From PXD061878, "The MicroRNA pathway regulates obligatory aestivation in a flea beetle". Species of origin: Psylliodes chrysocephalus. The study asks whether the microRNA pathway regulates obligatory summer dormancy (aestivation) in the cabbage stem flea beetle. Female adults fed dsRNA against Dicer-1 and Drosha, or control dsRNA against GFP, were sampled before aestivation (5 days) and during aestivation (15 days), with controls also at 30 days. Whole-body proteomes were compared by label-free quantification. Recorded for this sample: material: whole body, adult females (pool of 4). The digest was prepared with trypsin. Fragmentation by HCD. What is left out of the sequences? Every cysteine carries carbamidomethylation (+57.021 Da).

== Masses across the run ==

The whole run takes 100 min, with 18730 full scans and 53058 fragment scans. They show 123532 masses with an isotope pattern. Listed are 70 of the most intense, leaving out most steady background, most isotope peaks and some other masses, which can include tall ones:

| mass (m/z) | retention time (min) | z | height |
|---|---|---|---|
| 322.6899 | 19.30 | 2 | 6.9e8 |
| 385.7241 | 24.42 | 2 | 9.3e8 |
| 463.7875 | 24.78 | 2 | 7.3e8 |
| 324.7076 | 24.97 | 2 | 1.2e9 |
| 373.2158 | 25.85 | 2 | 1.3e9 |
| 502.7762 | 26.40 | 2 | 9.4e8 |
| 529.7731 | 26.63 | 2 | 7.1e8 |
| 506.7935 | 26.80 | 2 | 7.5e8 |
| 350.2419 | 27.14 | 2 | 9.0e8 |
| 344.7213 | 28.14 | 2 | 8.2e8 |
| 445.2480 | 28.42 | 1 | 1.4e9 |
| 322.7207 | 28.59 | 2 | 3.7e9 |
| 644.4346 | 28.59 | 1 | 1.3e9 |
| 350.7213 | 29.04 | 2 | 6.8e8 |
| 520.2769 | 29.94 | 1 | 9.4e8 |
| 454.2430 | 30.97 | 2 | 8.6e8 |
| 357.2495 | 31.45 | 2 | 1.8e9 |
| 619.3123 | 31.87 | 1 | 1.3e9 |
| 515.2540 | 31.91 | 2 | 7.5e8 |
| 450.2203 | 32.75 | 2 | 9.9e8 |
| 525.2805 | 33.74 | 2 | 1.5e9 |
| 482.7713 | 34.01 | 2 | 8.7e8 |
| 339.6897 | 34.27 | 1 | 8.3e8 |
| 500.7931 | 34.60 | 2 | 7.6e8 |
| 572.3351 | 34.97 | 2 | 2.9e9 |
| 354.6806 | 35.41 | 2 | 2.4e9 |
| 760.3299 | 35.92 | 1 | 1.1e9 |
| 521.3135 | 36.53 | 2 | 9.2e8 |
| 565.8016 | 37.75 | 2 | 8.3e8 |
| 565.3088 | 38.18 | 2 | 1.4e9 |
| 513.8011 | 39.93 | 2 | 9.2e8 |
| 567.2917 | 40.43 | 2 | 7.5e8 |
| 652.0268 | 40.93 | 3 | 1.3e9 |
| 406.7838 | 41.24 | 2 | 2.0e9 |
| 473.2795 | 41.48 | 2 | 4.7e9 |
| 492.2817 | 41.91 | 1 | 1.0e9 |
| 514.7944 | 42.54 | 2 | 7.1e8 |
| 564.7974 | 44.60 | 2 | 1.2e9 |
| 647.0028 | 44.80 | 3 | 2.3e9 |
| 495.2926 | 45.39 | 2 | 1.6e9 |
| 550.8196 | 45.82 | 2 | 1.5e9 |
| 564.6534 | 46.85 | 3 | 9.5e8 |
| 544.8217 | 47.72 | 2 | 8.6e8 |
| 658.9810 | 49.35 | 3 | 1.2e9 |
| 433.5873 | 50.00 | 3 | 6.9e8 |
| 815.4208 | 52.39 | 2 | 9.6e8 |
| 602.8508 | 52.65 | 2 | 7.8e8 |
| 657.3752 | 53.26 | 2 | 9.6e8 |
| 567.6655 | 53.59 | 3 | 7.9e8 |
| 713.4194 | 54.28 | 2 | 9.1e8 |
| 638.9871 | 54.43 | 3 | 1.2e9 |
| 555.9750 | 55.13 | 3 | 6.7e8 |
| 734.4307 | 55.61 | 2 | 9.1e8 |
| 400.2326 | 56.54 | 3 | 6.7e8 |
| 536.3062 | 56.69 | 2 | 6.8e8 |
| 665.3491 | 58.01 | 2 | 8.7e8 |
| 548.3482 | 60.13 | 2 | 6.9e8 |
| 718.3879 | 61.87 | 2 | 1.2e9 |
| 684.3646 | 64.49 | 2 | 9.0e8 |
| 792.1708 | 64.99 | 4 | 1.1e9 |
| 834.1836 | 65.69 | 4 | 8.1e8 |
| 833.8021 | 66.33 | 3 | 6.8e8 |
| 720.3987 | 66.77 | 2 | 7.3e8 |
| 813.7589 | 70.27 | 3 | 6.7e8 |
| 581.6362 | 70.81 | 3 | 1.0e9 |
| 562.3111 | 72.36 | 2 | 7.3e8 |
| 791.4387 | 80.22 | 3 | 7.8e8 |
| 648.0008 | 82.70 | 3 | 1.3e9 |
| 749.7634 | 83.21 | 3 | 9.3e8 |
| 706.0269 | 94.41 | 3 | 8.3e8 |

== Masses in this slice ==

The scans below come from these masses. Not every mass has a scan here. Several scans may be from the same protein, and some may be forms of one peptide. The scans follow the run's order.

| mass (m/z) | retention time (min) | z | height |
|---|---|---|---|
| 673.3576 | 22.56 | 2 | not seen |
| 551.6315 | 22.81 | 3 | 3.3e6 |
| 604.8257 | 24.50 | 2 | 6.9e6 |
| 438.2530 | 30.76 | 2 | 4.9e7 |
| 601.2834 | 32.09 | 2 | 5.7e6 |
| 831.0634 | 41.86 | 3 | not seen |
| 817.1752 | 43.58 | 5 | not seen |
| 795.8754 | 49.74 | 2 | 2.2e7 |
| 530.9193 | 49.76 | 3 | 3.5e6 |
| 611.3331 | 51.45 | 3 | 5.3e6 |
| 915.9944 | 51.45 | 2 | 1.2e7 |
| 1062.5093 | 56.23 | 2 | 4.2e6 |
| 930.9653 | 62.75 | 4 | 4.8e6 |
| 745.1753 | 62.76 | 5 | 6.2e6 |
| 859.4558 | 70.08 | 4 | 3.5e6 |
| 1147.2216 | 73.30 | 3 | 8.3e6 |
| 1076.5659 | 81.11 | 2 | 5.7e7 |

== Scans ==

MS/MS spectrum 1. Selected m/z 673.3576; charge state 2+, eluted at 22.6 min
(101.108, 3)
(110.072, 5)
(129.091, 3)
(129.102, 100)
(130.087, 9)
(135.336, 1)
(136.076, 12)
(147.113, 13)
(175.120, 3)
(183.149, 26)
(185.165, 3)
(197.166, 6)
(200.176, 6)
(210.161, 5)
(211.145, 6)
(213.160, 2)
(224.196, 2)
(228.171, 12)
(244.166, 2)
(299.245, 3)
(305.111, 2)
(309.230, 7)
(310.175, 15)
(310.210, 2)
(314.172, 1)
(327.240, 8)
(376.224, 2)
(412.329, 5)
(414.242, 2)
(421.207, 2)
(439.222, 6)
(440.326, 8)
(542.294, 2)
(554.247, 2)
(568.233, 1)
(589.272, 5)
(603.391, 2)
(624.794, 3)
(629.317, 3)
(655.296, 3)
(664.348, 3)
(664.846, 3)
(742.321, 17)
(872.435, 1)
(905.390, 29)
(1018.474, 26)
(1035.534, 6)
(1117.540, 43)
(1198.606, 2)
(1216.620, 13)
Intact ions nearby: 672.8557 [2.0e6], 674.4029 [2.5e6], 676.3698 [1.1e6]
Fragment annotation: 101.108 [a1], 129.102 [y1-18], 130.087 [y1-17], 136.076 [imm Y], 147.113 [y1], 185.165 [int(VL-28)], 200.176 [a2], 210.161 [b2-18], 211.145 [b2-17], 213.160 [int(VL)], 228.171 [b2], 299.245 [a3], 309.230 [b3-18], 310.175 [y2], 310.210 [b3-17], 327.240 [b3], 376.224 [int(VLY)], 412.329 [a4], 421.207 [y3-18], 439.222 [y3], 440.326 [b4], 554.247 [y4], 603.391 [b5], 655.296 [y5], 664.348 [prec-17^2], 664.846 [prec-17^2+i], 742.321 [y6], 905.390 [y7], 1018.474 [y8], 1035.534 [b9], 1117.540 [y9], 1198.606 [b10], 1216.620 [y10]
Sequence: KVVLYSTDEYK isolated at M+1 (very strong, 99%)

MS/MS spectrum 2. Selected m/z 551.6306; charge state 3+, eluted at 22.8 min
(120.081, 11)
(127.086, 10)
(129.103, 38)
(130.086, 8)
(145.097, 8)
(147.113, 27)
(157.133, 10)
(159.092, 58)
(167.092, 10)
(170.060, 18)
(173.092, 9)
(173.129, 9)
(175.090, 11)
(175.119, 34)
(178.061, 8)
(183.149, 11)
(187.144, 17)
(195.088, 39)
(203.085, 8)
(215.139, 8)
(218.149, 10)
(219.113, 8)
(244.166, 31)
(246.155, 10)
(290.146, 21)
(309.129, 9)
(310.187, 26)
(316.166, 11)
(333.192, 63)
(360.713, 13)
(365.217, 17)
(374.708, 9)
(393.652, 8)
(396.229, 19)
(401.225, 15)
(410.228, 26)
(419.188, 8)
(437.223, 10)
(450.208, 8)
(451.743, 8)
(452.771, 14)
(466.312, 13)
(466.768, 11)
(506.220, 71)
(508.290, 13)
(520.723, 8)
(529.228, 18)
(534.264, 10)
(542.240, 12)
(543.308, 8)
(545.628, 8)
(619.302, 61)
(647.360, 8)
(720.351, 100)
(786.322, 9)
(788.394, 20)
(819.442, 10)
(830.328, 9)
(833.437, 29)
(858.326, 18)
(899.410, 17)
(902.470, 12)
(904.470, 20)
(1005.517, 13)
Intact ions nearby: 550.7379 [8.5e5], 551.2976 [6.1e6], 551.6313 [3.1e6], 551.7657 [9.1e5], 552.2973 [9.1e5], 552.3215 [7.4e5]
Fragment annotation: 145.097 [int(TA-28)], 167.092 [a2], 173.092 [int(TA)], 175.119 [y1], 187.144 [int(IT-28)], 195.088 [b2], 215.139 [int(IT)], 219.113 [b4^2], 290.146 [y2], 309.129 [b3], 374.708 [b7^2], 401.225 [b8-18^2], 410.228 [b8^2], 419.188 [y3], 437.223 [b4], 466.768 [b9^2], 506.220 [y4], 508.290 [b10-18^2], 545.628 [prec-17^3], 619.302 [y5], 647.360 [b6], 720.351 [y6], 819.442 [b8], 833.437 [y7], 904.470 [y8], 1005.517 [y9]
Sequence: GHNKPITALTLSEDR isolated at M+1 (very strong, 99%)

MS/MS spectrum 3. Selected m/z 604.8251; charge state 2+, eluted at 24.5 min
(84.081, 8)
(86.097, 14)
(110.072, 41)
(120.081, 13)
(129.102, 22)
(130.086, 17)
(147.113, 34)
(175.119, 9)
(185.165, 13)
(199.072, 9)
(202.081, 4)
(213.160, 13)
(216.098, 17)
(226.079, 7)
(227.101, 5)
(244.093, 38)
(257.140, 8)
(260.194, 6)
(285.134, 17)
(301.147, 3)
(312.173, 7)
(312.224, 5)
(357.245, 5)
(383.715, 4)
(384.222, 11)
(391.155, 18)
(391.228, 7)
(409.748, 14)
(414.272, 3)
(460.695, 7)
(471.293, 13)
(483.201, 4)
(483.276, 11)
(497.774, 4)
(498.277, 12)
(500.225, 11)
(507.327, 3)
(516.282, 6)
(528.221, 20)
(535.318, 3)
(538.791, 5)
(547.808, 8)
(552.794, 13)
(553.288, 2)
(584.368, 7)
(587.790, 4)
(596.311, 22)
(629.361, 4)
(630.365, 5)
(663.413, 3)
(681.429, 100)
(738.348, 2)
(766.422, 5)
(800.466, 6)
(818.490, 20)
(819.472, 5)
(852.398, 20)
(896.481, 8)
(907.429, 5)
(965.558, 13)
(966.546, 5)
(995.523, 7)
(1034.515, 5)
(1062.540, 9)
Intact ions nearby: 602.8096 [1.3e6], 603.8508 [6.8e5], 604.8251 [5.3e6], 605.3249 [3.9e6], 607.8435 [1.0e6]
Fragment annotation: 84.081 [imm K-17], 86.097 [imm L/I], 110.072 [imm H], 120.081 [imm F], 129.102 [y1-18], 130.086 [y1-17], 147.113 [y1], 216.098 [a2], 226.079 [b2-18], 244.093 [b2], 257.140 [int(FH-28)], 260.194 [y2], 285.134 [int(FH)], 357.245 [y3], 391.155 [b3], 409.748 [y8^2], 414.272 [y4], 471.293 [y5], 483.276 [y9^2], 500.225 [a4], 528.221 [b4], 538.791 [y10-18^2], 547.808 [y10^2], 596.311 [prec-17^2], 681.429 [y7], 738.348 [b6], 818.490 [y8], 852.398 [b8], 965.558 [y9], 1062.540 [b10]
Sequence: NEFHPIGGPIK (very strong, 99%)

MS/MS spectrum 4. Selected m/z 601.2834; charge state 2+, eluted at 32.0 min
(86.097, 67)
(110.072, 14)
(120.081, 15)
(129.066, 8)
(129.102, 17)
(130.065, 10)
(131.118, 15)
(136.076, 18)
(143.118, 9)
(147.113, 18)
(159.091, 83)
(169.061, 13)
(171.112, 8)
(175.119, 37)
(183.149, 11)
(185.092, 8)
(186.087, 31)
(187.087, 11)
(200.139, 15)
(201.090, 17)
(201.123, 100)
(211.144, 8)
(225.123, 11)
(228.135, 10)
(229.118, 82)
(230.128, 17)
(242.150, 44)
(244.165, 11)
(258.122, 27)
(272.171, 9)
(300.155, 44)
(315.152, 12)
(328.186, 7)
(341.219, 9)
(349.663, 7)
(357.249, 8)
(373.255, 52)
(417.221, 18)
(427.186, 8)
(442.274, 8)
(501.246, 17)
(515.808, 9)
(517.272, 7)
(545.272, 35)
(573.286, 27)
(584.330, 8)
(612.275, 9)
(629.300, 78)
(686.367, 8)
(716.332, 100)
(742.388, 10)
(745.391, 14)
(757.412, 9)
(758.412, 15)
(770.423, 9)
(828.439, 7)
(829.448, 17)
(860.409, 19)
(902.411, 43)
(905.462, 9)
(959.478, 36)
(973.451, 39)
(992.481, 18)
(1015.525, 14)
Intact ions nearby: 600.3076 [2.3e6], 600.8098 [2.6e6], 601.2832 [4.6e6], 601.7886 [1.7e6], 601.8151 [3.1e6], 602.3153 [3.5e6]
Fragment annotation: 86.097 [imm L/I], 159.091 [imm W], 175.119 [y1], 185.092 [int(SP)], 201.123 [a2], 229.118 [b2], 230.128 [int(AW-28)], 258.122 [int(AW)], 300.155 [b3], 315.152 [y5^2], 349.663 [y6-18^2], 417.221 [y3], 612.275 [y5-17], 629.300 [y5], 716.332 [y6], 902.411 [y7], 973.451 [y8]
Sequence: DIAWSPDNQR (very strong, 99%)

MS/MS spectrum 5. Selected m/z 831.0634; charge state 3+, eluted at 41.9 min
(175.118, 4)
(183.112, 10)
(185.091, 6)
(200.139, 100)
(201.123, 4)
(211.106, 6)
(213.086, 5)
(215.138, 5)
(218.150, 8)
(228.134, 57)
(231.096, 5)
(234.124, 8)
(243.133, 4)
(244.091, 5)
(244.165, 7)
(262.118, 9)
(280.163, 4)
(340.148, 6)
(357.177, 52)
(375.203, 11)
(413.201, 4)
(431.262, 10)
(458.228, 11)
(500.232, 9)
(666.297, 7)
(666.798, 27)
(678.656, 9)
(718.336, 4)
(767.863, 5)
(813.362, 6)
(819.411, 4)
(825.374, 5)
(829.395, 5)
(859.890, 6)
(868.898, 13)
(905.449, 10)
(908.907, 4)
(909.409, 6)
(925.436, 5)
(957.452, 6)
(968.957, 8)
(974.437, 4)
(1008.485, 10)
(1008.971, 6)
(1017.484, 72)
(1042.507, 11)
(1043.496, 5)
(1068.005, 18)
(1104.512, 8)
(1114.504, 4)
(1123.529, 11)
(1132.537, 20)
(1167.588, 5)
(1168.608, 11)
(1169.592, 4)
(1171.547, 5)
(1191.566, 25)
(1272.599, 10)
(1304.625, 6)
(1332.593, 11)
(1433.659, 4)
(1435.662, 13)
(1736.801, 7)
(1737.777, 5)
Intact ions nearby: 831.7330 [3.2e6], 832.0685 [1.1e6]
Fragment annotation: 185.091 [int(PS)], 200.139 [a2], 201.123 [y2-17], 211.106 [b2-17], 213.086 [int(ET-18)], 215.138 [int(IE-28)], 218.150 [y2], 228.134 [b2], 231.096 [int(ET)], 243.133 [int(IE)], 340.148 [b3-17], 357.177 [b3], 431.262 [y4], 458.228 [b4], 500.232 [int(PSISD)], 718.336 [y12^2], 767.863 [y13^2], 825.374 [y14^2], 859.890 [y15-18^2], 868.898 [y15^2], 905.449 [y8], 925.436 [y16^2], 957.452 [b9], 968.957 [y17^2], 1008.485 [y18-18^2], 1008.971 [y18-17^2], 1017.484 [y18^2], 1042.507 [y9], 1068.005 [y19^2], 1123.529 [y20-18^2], 1132.537 [y20^2], 1171.547 [y10], 1272.599 [y11], 1435.662 [y12], 1736.801 [y15]
Sequence: NIETPSISDVYTEHSCQVNVAK (very strong, 99%)

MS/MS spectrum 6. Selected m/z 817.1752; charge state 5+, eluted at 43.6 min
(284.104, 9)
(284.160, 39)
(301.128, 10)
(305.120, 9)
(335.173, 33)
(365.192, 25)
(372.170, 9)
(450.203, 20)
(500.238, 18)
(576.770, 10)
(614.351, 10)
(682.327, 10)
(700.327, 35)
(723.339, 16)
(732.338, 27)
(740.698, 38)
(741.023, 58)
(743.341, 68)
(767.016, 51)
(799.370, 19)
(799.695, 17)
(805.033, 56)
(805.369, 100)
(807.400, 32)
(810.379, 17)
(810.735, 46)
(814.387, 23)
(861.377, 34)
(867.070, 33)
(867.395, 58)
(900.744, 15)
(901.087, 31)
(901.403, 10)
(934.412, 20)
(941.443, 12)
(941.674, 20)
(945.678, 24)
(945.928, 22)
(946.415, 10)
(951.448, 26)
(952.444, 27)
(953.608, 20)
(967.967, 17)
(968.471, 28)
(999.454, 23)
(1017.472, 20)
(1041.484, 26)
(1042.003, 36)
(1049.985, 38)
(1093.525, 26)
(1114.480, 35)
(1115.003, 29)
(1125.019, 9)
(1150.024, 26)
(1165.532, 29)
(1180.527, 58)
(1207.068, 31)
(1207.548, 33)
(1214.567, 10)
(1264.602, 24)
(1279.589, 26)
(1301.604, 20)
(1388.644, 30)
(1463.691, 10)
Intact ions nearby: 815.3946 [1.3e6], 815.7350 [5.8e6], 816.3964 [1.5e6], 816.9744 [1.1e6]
Fragment annotation: 284.160 [b3-18], 335.173 [y3], 372.170 [int(WNA)], 450.203 [y4], 500.238 [y9^2], 700.327 [y20^3], 732.338 [b14-18^2], 743.341 [y21^3], 767.016 [y22^3], 805.033 [y23^3], 805.369 [y23^3+i], 867.070 [y24^3], 900.744 [y25^3], 934.412 [y26^3], 999.454 [y9], 1017.472 [b10], 1041.484 [y20-17^2], 1049.985 [y20^2], 1150.024 [y22^2], 1180.527 [b11], 1279.589 [b12], 1463.691 [b14-18]
Sequence: TSIFTASHDGYVTTWNAETGENDRIEGAGHGNQIN[+0.9840]GMK isolated at M+2 (strong, 85%); anything else (very weak, 15%)

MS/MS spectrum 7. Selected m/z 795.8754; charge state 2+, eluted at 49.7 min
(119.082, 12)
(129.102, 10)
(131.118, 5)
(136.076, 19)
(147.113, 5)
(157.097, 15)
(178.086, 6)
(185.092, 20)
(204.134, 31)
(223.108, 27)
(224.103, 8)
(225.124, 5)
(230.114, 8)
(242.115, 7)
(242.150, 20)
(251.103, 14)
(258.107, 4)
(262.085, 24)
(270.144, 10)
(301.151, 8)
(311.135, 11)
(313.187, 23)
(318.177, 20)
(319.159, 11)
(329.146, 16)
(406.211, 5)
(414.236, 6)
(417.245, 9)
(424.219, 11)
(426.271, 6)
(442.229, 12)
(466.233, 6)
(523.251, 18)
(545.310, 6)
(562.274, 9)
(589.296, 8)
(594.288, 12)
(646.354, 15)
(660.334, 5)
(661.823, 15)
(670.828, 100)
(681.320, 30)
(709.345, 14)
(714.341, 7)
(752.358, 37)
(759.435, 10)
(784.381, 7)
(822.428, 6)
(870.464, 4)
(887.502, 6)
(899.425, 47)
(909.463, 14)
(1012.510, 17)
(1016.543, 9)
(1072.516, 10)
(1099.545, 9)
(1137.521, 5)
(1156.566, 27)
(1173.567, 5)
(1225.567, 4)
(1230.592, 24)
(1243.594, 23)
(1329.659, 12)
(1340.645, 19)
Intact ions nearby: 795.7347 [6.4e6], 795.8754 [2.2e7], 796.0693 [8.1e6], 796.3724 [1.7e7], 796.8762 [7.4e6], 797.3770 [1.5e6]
Fragment annotation: 129.102 [y1-18], 136.076 [imm Y], 147.113 [y1], 157.097 [int(SP-28)], 185.092 [int(SP)], 204.134 [y2], 223.108 [a2], 224.103 [int(PSG-18)], 230.114 [int(ASA)], 242.115 [int(PSG)], 251.103 [b2], 301.151 [y3-18], 319.159 [y3], 329.146 [int(SPSG)], 442.229 [int(PSGSL)], 466.233 [y4], 523.251 [y5], 589.296 [int(PSGSLF)], 594.288 [y6], 661.823 [y14-18^2], 670.828 [y14^2], 681.320 [y7], 714.341 [y15^2], 752.358 [y8], 899.425 [y9], 1012.510 [y10], 1099.545 [y11], 1156.566 [y12], 1243.594 [y13], 1340.645 [y14]
Sequence: YSPSGSLFASAGFDGK (very strong, 99%)

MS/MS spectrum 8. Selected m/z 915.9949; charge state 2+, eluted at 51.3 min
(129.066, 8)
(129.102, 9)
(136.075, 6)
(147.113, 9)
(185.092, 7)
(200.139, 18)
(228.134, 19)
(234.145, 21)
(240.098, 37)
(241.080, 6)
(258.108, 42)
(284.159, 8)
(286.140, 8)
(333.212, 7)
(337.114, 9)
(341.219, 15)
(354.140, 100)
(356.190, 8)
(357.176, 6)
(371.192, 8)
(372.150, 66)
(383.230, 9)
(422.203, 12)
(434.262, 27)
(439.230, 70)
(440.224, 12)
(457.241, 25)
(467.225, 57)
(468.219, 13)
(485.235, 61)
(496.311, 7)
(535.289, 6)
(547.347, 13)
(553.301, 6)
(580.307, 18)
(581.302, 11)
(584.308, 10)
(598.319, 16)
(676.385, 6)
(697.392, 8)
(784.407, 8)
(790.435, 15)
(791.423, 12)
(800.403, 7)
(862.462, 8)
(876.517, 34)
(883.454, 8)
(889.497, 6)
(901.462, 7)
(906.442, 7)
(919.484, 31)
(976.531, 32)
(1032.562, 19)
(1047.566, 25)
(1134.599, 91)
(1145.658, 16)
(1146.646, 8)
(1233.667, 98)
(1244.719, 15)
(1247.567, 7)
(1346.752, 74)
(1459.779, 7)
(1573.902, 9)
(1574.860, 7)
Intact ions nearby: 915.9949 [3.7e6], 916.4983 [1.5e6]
Fragment annotation: 129.102 [y1-18], 147.113 [y1], 200.139 [int(NI-28)], 228.134 [int(NI)], 234.145 [y2], 240.098 [b2-18], 241.080 [b2-17], 258.108 [b2], 333.212 [y3], 341.219 [int(NII)], 354.140 [b3-18], 356.190 [int(QNI)], 357.176 [int(NEI)], 372.150 [b3], 434.262 [y4], 457.241 [a4], 467.225 [b4-18], 485.235 [b4], 547.347 [y5], 580.307 [b5-18], 598.319 [b5], 676.385 [y6], 697.392 [b6], 790.435 [y7], 889.497 [y8], 976.531 [y9], 1047.566 [y10], 1134.599 [y11], 1233.667 [y12], 1346.752 [y13]
Sequence: EQNIIVSASVNEITVSK (very strong, 99%)

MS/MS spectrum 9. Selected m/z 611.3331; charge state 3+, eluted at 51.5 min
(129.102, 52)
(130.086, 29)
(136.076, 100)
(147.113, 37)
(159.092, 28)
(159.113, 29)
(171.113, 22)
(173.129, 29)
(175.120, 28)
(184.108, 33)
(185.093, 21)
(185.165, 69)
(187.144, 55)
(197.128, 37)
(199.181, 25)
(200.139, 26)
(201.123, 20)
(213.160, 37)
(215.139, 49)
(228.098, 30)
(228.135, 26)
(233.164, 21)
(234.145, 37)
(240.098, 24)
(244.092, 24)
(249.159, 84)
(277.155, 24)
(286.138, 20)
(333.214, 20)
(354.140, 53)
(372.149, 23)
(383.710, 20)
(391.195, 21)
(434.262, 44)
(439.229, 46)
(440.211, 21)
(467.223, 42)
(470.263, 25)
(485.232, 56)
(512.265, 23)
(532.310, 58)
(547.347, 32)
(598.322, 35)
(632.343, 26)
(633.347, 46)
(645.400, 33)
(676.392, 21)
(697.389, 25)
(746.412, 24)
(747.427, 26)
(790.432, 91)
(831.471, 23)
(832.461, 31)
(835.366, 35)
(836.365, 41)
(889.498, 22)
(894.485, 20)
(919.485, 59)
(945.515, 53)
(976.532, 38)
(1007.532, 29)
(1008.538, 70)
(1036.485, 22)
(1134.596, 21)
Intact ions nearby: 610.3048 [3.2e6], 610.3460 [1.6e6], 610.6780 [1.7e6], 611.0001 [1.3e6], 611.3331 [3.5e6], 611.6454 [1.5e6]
Fragment annotation: 129.102 [y1-18], 130.086 [y1-17], 147.113 [y1], 234.145 [y2], 240.098 [b2-18], 333.214 [y3], 354.140 [b3-18], 372.149 [b3], 434.262 [y4], 467.223 [b4-18], 485.232 [b4], 547.347 [y5], 598.322 [b5], 676.392 [y6], 697.389 [b6], 790.432 [y7], 889.498 [y8], 976.532 [y9], 1134.596 [y11]
Sequence: EQNIIVSASVNEITVSK isolated at M+1 (very strong, 99%)

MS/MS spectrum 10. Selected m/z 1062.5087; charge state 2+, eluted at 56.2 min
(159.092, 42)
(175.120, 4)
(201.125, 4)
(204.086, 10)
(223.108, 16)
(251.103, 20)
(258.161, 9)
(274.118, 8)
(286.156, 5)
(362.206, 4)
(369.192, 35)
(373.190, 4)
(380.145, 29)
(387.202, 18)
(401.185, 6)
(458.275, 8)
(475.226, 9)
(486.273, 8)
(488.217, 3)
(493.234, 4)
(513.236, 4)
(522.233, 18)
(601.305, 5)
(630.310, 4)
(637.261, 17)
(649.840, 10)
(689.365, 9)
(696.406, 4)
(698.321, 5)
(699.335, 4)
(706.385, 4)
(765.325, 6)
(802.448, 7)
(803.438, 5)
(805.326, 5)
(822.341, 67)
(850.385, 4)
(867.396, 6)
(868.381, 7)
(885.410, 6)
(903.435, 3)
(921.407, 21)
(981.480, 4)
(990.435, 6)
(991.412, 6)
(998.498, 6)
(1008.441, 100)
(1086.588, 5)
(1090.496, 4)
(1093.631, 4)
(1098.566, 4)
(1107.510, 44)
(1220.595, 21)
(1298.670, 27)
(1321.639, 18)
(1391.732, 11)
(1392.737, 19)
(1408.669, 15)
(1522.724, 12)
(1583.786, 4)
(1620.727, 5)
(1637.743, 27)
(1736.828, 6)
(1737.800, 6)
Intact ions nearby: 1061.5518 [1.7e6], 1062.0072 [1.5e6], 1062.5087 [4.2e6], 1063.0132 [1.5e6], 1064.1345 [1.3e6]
Fragment annotation: 159.092 [imm W], 201.125 [b2], 258.161 [int(WV-28)], 274.118 [int(SW)], 286.156 [int(WV)], 362.206 [y3], 369.192 [b3-18], 373.190 [int(SWV)], 387.202 [b3], 401.185 [int(WVD)], 458.275 [a4], 486.273 [b4], 488.217 [int(SWVD)], 522.233 [y4], 601.305 [b5], 637.261 [y5], 698.321 [b6-17], 765.325 [y6], 805.326 [y7-17], 822.341 [y7], 885.410 [b8-18], 903.435 [b8], 921.407 [y8], 990.435 [y9-18], 991.412 [y9-17], 998.498 [b9-18], 1008.441 [y9], 1090.496 [y10-17], 1098.566 [b10-17], 1107.510 [y10], 1220.595 [y11], 1321.639 [y12], 1408.669 [y13], 1522.724 [y14], 1583.786 [b15-18], 1620.727 [y15-17], 1637.743 [y15], 1736.828 [y16]
Sequence: LSWVDNSTLVSVGQDCNTK isolated at M+1 (very strong, 99%)

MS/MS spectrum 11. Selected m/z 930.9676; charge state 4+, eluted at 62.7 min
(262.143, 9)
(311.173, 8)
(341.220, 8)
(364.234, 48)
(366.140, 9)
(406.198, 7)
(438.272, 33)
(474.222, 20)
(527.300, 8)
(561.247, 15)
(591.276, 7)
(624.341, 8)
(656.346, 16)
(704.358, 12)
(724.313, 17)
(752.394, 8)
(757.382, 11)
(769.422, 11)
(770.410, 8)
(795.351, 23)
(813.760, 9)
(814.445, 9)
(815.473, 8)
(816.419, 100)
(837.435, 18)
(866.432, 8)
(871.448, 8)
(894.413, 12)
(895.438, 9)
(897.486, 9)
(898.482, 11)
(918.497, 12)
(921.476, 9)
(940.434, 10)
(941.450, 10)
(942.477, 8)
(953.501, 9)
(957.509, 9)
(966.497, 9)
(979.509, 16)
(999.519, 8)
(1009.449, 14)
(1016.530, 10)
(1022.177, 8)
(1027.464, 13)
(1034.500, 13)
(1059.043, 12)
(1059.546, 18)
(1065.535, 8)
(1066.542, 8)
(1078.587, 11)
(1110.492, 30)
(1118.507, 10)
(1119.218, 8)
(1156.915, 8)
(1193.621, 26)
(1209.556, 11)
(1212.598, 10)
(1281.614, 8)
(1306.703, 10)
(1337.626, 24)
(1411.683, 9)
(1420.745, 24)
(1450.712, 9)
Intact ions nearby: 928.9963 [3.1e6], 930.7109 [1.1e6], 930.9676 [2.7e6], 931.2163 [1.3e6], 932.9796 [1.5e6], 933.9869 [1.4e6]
Fragment annotation: 262.143 [y2], 341.220 [int(LGAV)], 364.234 [b3], 406.198 [int(IYE)], 474.222 [y4], 527.300 [b4], 561.247 [y5], 656.346 [b5], 724.313 [y6], 769.422 [b6], 795.351 [y7], 813.760 [b21^3], 837.435 [b22^3], 894.413 [y8], 897.486 [b7], 898.482 [b7+i], 941.450 [y26^3], 942.477 [b25^3], 1009.449 [y9], 1034.500 [y19^2], 1066.542 [b18^2], 1110.492 [y10], 1119.218 [y30^3], 1156.915 [y31^3], 1209.556 [y11], 1337.626 [y13], 1411.683 [y26^2], 1450.712 [y14]
Sequence: LHIYELQGNDLNQIHELTHLGAVTDVAYSPDDK isolated at M+2 (strong, 90%); LHIYELQGNDLN[+0.9840]QIHELTHLGAVTDVAYSPDDK isolated at M+1 (very weak, 5%)
The extra dalton could be deamidation or an isotope peak.

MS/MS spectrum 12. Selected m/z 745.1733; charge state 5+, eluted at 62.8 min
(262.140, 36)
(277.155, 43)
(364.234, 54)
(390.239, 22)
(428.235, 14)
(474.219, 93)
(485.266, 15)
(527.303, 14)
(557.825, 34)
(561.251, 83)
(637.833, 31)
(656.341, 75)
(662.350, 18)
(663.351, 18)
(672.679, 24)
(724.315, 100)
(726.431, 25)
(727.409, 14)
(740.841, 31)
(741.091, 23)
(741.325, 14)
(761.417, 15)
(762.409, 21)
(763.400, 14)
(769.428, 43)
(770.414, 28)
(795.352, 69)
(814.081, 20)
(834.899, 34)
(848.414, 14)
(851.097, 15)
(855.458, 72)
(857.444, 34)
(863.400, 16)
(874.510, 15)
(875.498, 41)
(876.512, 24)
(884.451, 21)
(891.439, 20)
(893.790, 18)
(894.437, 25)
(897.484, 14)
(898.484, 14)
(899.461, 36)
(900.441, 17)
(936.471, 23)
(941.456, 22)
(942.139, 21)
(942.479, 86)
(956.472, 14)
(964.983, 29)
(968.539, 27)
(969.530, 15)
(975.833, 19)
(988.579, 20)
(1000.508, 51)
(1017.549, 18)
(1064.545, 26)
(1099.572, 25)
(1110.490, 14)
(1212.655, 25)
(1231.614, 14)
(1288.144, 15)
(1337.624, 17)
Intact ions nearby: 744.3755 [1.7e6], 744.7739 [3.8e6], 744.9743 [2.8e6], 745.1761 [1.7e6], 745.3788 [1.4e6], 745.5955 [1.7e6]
Fragment annotation: 262.140 [y2], 277.155 [int(IY)], 364.234 [b3], 474.219 [y4], 527.303 [b4], 561.251 [y5], 656.341 [b5], 724.315 [y6], 769.428 [b6], 795.352 [y7], 897.484 [b7], 898.484 [b7+i], 941.456 [y26^3], 942.479 [b25^3], 1110.490 [y10], 1337.624 [y13]
Sequence: LHIYELQGNDLNQIHELTHLGAVTDVAYSPDDK isolated at M+3 (weak, 60%); LHIYELQGNDLN[+0.9840]QIHELTHLGAVTDVAYSPDDK isolated at M+2 (very weak, 15%); LHIYELQGN[+0.9840]DLNQIHELTHLGAVTDVAYSPDDK isolated at M+2 (very weak, 10%); anything else (very weak, 15%)
The extra dalton could be deamidation or an isotope peak.

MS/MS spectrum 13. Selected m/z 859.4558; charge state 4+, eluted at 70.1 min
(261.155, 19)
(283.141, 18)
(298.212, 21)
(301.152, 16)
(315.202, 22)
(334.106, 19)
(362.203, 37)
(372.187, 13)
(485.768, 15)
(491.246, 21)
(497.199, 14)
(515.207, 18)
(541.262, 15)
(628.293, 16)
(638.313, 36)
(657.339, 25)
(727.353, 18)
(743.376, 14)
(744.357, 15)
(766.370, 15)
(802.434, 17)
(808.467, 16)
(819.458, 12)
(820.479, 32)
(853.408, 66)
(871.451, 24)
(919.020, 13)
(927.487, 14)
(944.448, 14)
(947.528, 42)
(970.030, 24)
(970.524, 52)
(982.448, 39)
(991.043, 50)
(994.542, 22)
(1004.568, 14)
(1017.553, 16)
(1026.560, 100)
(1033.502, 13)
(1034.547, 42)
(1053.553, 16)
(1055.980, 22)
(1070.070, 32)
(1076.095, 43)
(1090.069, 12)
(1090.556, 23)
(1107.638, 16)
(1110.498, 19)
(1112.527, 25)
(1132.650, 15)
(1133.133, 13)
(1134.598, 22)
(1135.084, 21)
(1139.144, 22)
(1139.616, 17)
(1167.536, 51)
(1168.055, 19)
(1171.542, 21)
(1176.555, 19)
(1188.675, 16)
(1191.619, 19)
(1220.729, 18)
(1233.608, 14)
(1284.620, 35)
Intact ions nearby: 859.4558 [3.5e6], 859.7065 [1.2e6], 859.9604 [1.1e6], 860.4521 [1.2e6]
Fragment annotation: 283.141 [b3-18], 301.152 [b3], 315.202 [y3], 372.187 [int(NSVA)], 541.262 [int(PDSQL)], 657.339 [b6], 727.353 [b7-17], 744.357 [b7], 808.467 [y7], 919.020 [y16^2], 947.528 [y17^2], 991.043 [y18^2], 994.542 [y8], 1017.553 [y19-18^2], 1026.560 [y19^2], 1076.095 [y20^2], 1107.638 [y9], 1132.650 [y21^2], 1171.542 [b11], 1220.729 [y10], 1284.620 [b12]
Sequence: VNSVAWSPDSQLVASGSLDTSIIIWHVEKPAK (strong, 90%)
Likely also present: EKADLSVQVIQLSERLEEAEGGAESQFETNK, 4+, precursor 859.43. Ions: 261.155 [y2], 362.203 [y3], 491.246 [y4], 638.313 [y5], 766.370 [y6], 853.408 [y7], 871.451 [b8], 970.524 [b9], 982.448 [y8], 1167.536 [y11]

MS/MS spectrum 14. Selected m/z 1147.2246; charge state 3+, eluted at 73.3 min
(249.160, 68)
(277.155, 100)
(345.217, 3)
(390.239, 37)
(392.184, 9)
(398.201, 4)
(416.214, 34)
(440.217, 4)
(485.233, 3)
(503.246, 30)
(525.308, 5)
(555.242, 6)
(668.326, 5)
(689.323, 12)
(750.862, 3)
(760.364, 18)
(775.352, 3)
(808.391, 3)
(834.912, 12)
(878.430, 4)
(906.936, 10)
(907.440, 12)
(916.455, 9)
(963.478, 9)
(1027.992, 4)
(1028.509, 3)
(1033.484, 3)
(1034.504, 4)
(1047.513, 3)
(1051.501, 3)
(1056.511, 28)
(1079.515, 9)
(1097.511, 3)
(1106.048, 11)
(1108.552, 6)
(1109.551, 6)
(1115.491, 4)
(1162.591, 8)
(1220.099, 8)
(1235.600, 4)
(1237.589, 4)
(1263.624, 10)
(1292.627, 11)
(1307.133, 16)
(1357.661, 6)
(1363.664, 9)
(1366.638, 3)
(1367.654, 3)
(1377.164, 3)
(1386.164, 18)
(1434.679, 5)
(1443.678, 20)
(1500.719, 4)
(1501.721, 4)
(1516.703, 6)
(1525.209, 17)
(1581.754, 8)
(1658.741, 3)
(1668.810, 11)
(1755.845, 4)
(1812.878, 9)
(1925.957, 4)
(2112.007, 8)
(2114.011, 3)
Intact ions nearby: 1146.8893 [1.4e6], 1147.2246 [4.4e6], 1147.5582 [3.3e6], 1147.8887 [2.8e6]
Fragment annotation: 249.160 [a2], 277.155 [b2], 390.239 [b3], 392.184 [int(LYD)], 398.201 [y4-18], 416.214 [y4], 440.217 [int(YLY)], 485.233 [y5-18], 503.246 [y5], 555.242 [int(YLYD)], 668.326 [b5], 689.323 [y6], 750.862 [y15^2], 760.364 [y7], 808.391 [b7-18], 834.912 [y17^2], 878.430 [y18^2], 906.936 [y19^2], 907.440 [y19^2+i], 916.455 [y9], 963.478 [y20^2], 1027.992 [y21^2], 1047.513 [y22-18^2], 1056.511 [y22^2], 1079.515 [y10], 1106.048 [y23^2], 1115.491 [b10], 1162.591 [y24^2], 1220.099 [y25^2], 1235.600 [y12], 1263.624 [y26^2], 1292.627 [y13], 1307.133 [y27^2], 1357.661 [y28^2], 1363.664 [y14], 1366.638 [b13-18], 1377.164 [y29-18^2], 1386.164 [y29^2], 1434.679 [y30-18^2], 1443.678 [y30^2], 1500.719 [y15], 1501.721 [y15+i], 1516.703 [y31-17^2], 1525.209 [y31^2], 1581.754 [y32^2], 1668.810 [y17], 1755.845 [y18], 1812.878 [y19], 1925.957 [y20], 2112.007 [y22]
Sequence: IYLYDGTSSDLVGEIGSPAHAGGVYGVAWSPDGK isolated at M+1 (very strong, 99%)

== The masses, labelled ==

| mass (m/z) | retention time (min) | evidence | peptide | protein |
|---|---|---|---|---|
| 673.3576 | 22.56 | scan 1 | KVVLYSTDEYK isolated at M+1 | Actin-interacting protein 1 (A0A9P0GHV1) |
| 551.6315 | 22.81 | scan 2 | GHNKPITALTLSEDR isolated at M+1 | Actin-interacting protein 1 (A0A9P0GHV1) |
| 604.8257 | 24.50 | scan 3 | NEFHPIGGPIK | Actin-interacting protein 1 (A0A9P0GHV1) |
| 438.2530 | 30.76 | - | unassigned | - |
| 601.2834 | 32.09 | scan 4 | DIAWSPDNQR | Actin-interacting protein 1 (A0A9P0GHV1) |
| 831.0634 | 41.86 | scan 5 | NIETPSISDVYTEHSCQVNVAK | Actin-interacting protein 1 (A0A9P0GHV1) |
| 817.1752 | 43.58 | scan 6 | TSIFTASHDGYVTTWNAETGENDRIEGAGHGNQIN[+0.9840]GMK isolated at M+2 | Actin-interacting protein 1 (A0A9P0GHV1) |
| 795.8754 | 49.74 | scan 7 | YSPSGSLFASAGFDGK | Actin-interacting protein 1 (A0A9P0GHV1) |
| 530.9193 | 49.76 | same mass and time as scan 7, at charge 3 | YSPSGSLFASAGFDGK | Actin-interacting protein 1 (A0A9P0GHV1) |
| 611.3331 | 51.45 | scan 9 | EQNIIVSASVNEITVSK isolated at M+1 | Actin-interacting protein 1 (A0A9P0GHV1) |
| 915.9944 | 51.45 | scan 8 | EQNIIVSASVNEITVSK | Actin-interacting protein 1 (A0A9P0GHV1) |
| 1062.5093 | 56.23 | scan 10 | LSWVDNSTLVSVGQDCNTK isolated at M+1 | Actin-interacting protein 1 (A0A9P0GHV1) |
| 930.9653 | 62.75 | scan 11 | LHIYELQGNDLNQIHELTHLGAVTDVAYSPDDK isolated at M+2 | Actin-interacting protein 1 (A0A9P0GHV1) |
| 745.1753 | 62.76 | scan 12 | LHIYELQGNDLNQIHELTHLGAVTDVAYSPDDK isolated at M+3 (uncertain) | Actin-interacting protein 1 (A0A9P0GHV1) |
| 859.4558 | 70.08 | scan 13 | VNSVAWSPDSQLVASGSLDTSIIIWHVEKPAK | Actin-interacting protein 1 (A0A9P0GHV1) |
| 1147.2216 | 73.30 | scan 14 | IYLYDGTSSDLVGEIGSPAHAGGVYGVAWSPDGK isolated at M+1 | Actin-interacting protein 1 (A0A9P0GHV1) |
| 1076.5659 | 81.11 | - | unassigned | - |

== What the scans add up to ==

- Scans 1, 2, 3, 4, 5, 6, 7, 8, 9, 10, 11, 12, 13 and 14: 12 peptides of Actin-interacting protein 1 (PSYICH_LOCUS10029, A0A9P0GHV1). These scans cover residues 44-65, 96-116, 197-246, 317-369, 413-429, 464-496, 506-516, 530-561 and 577-595 of its 602 residues.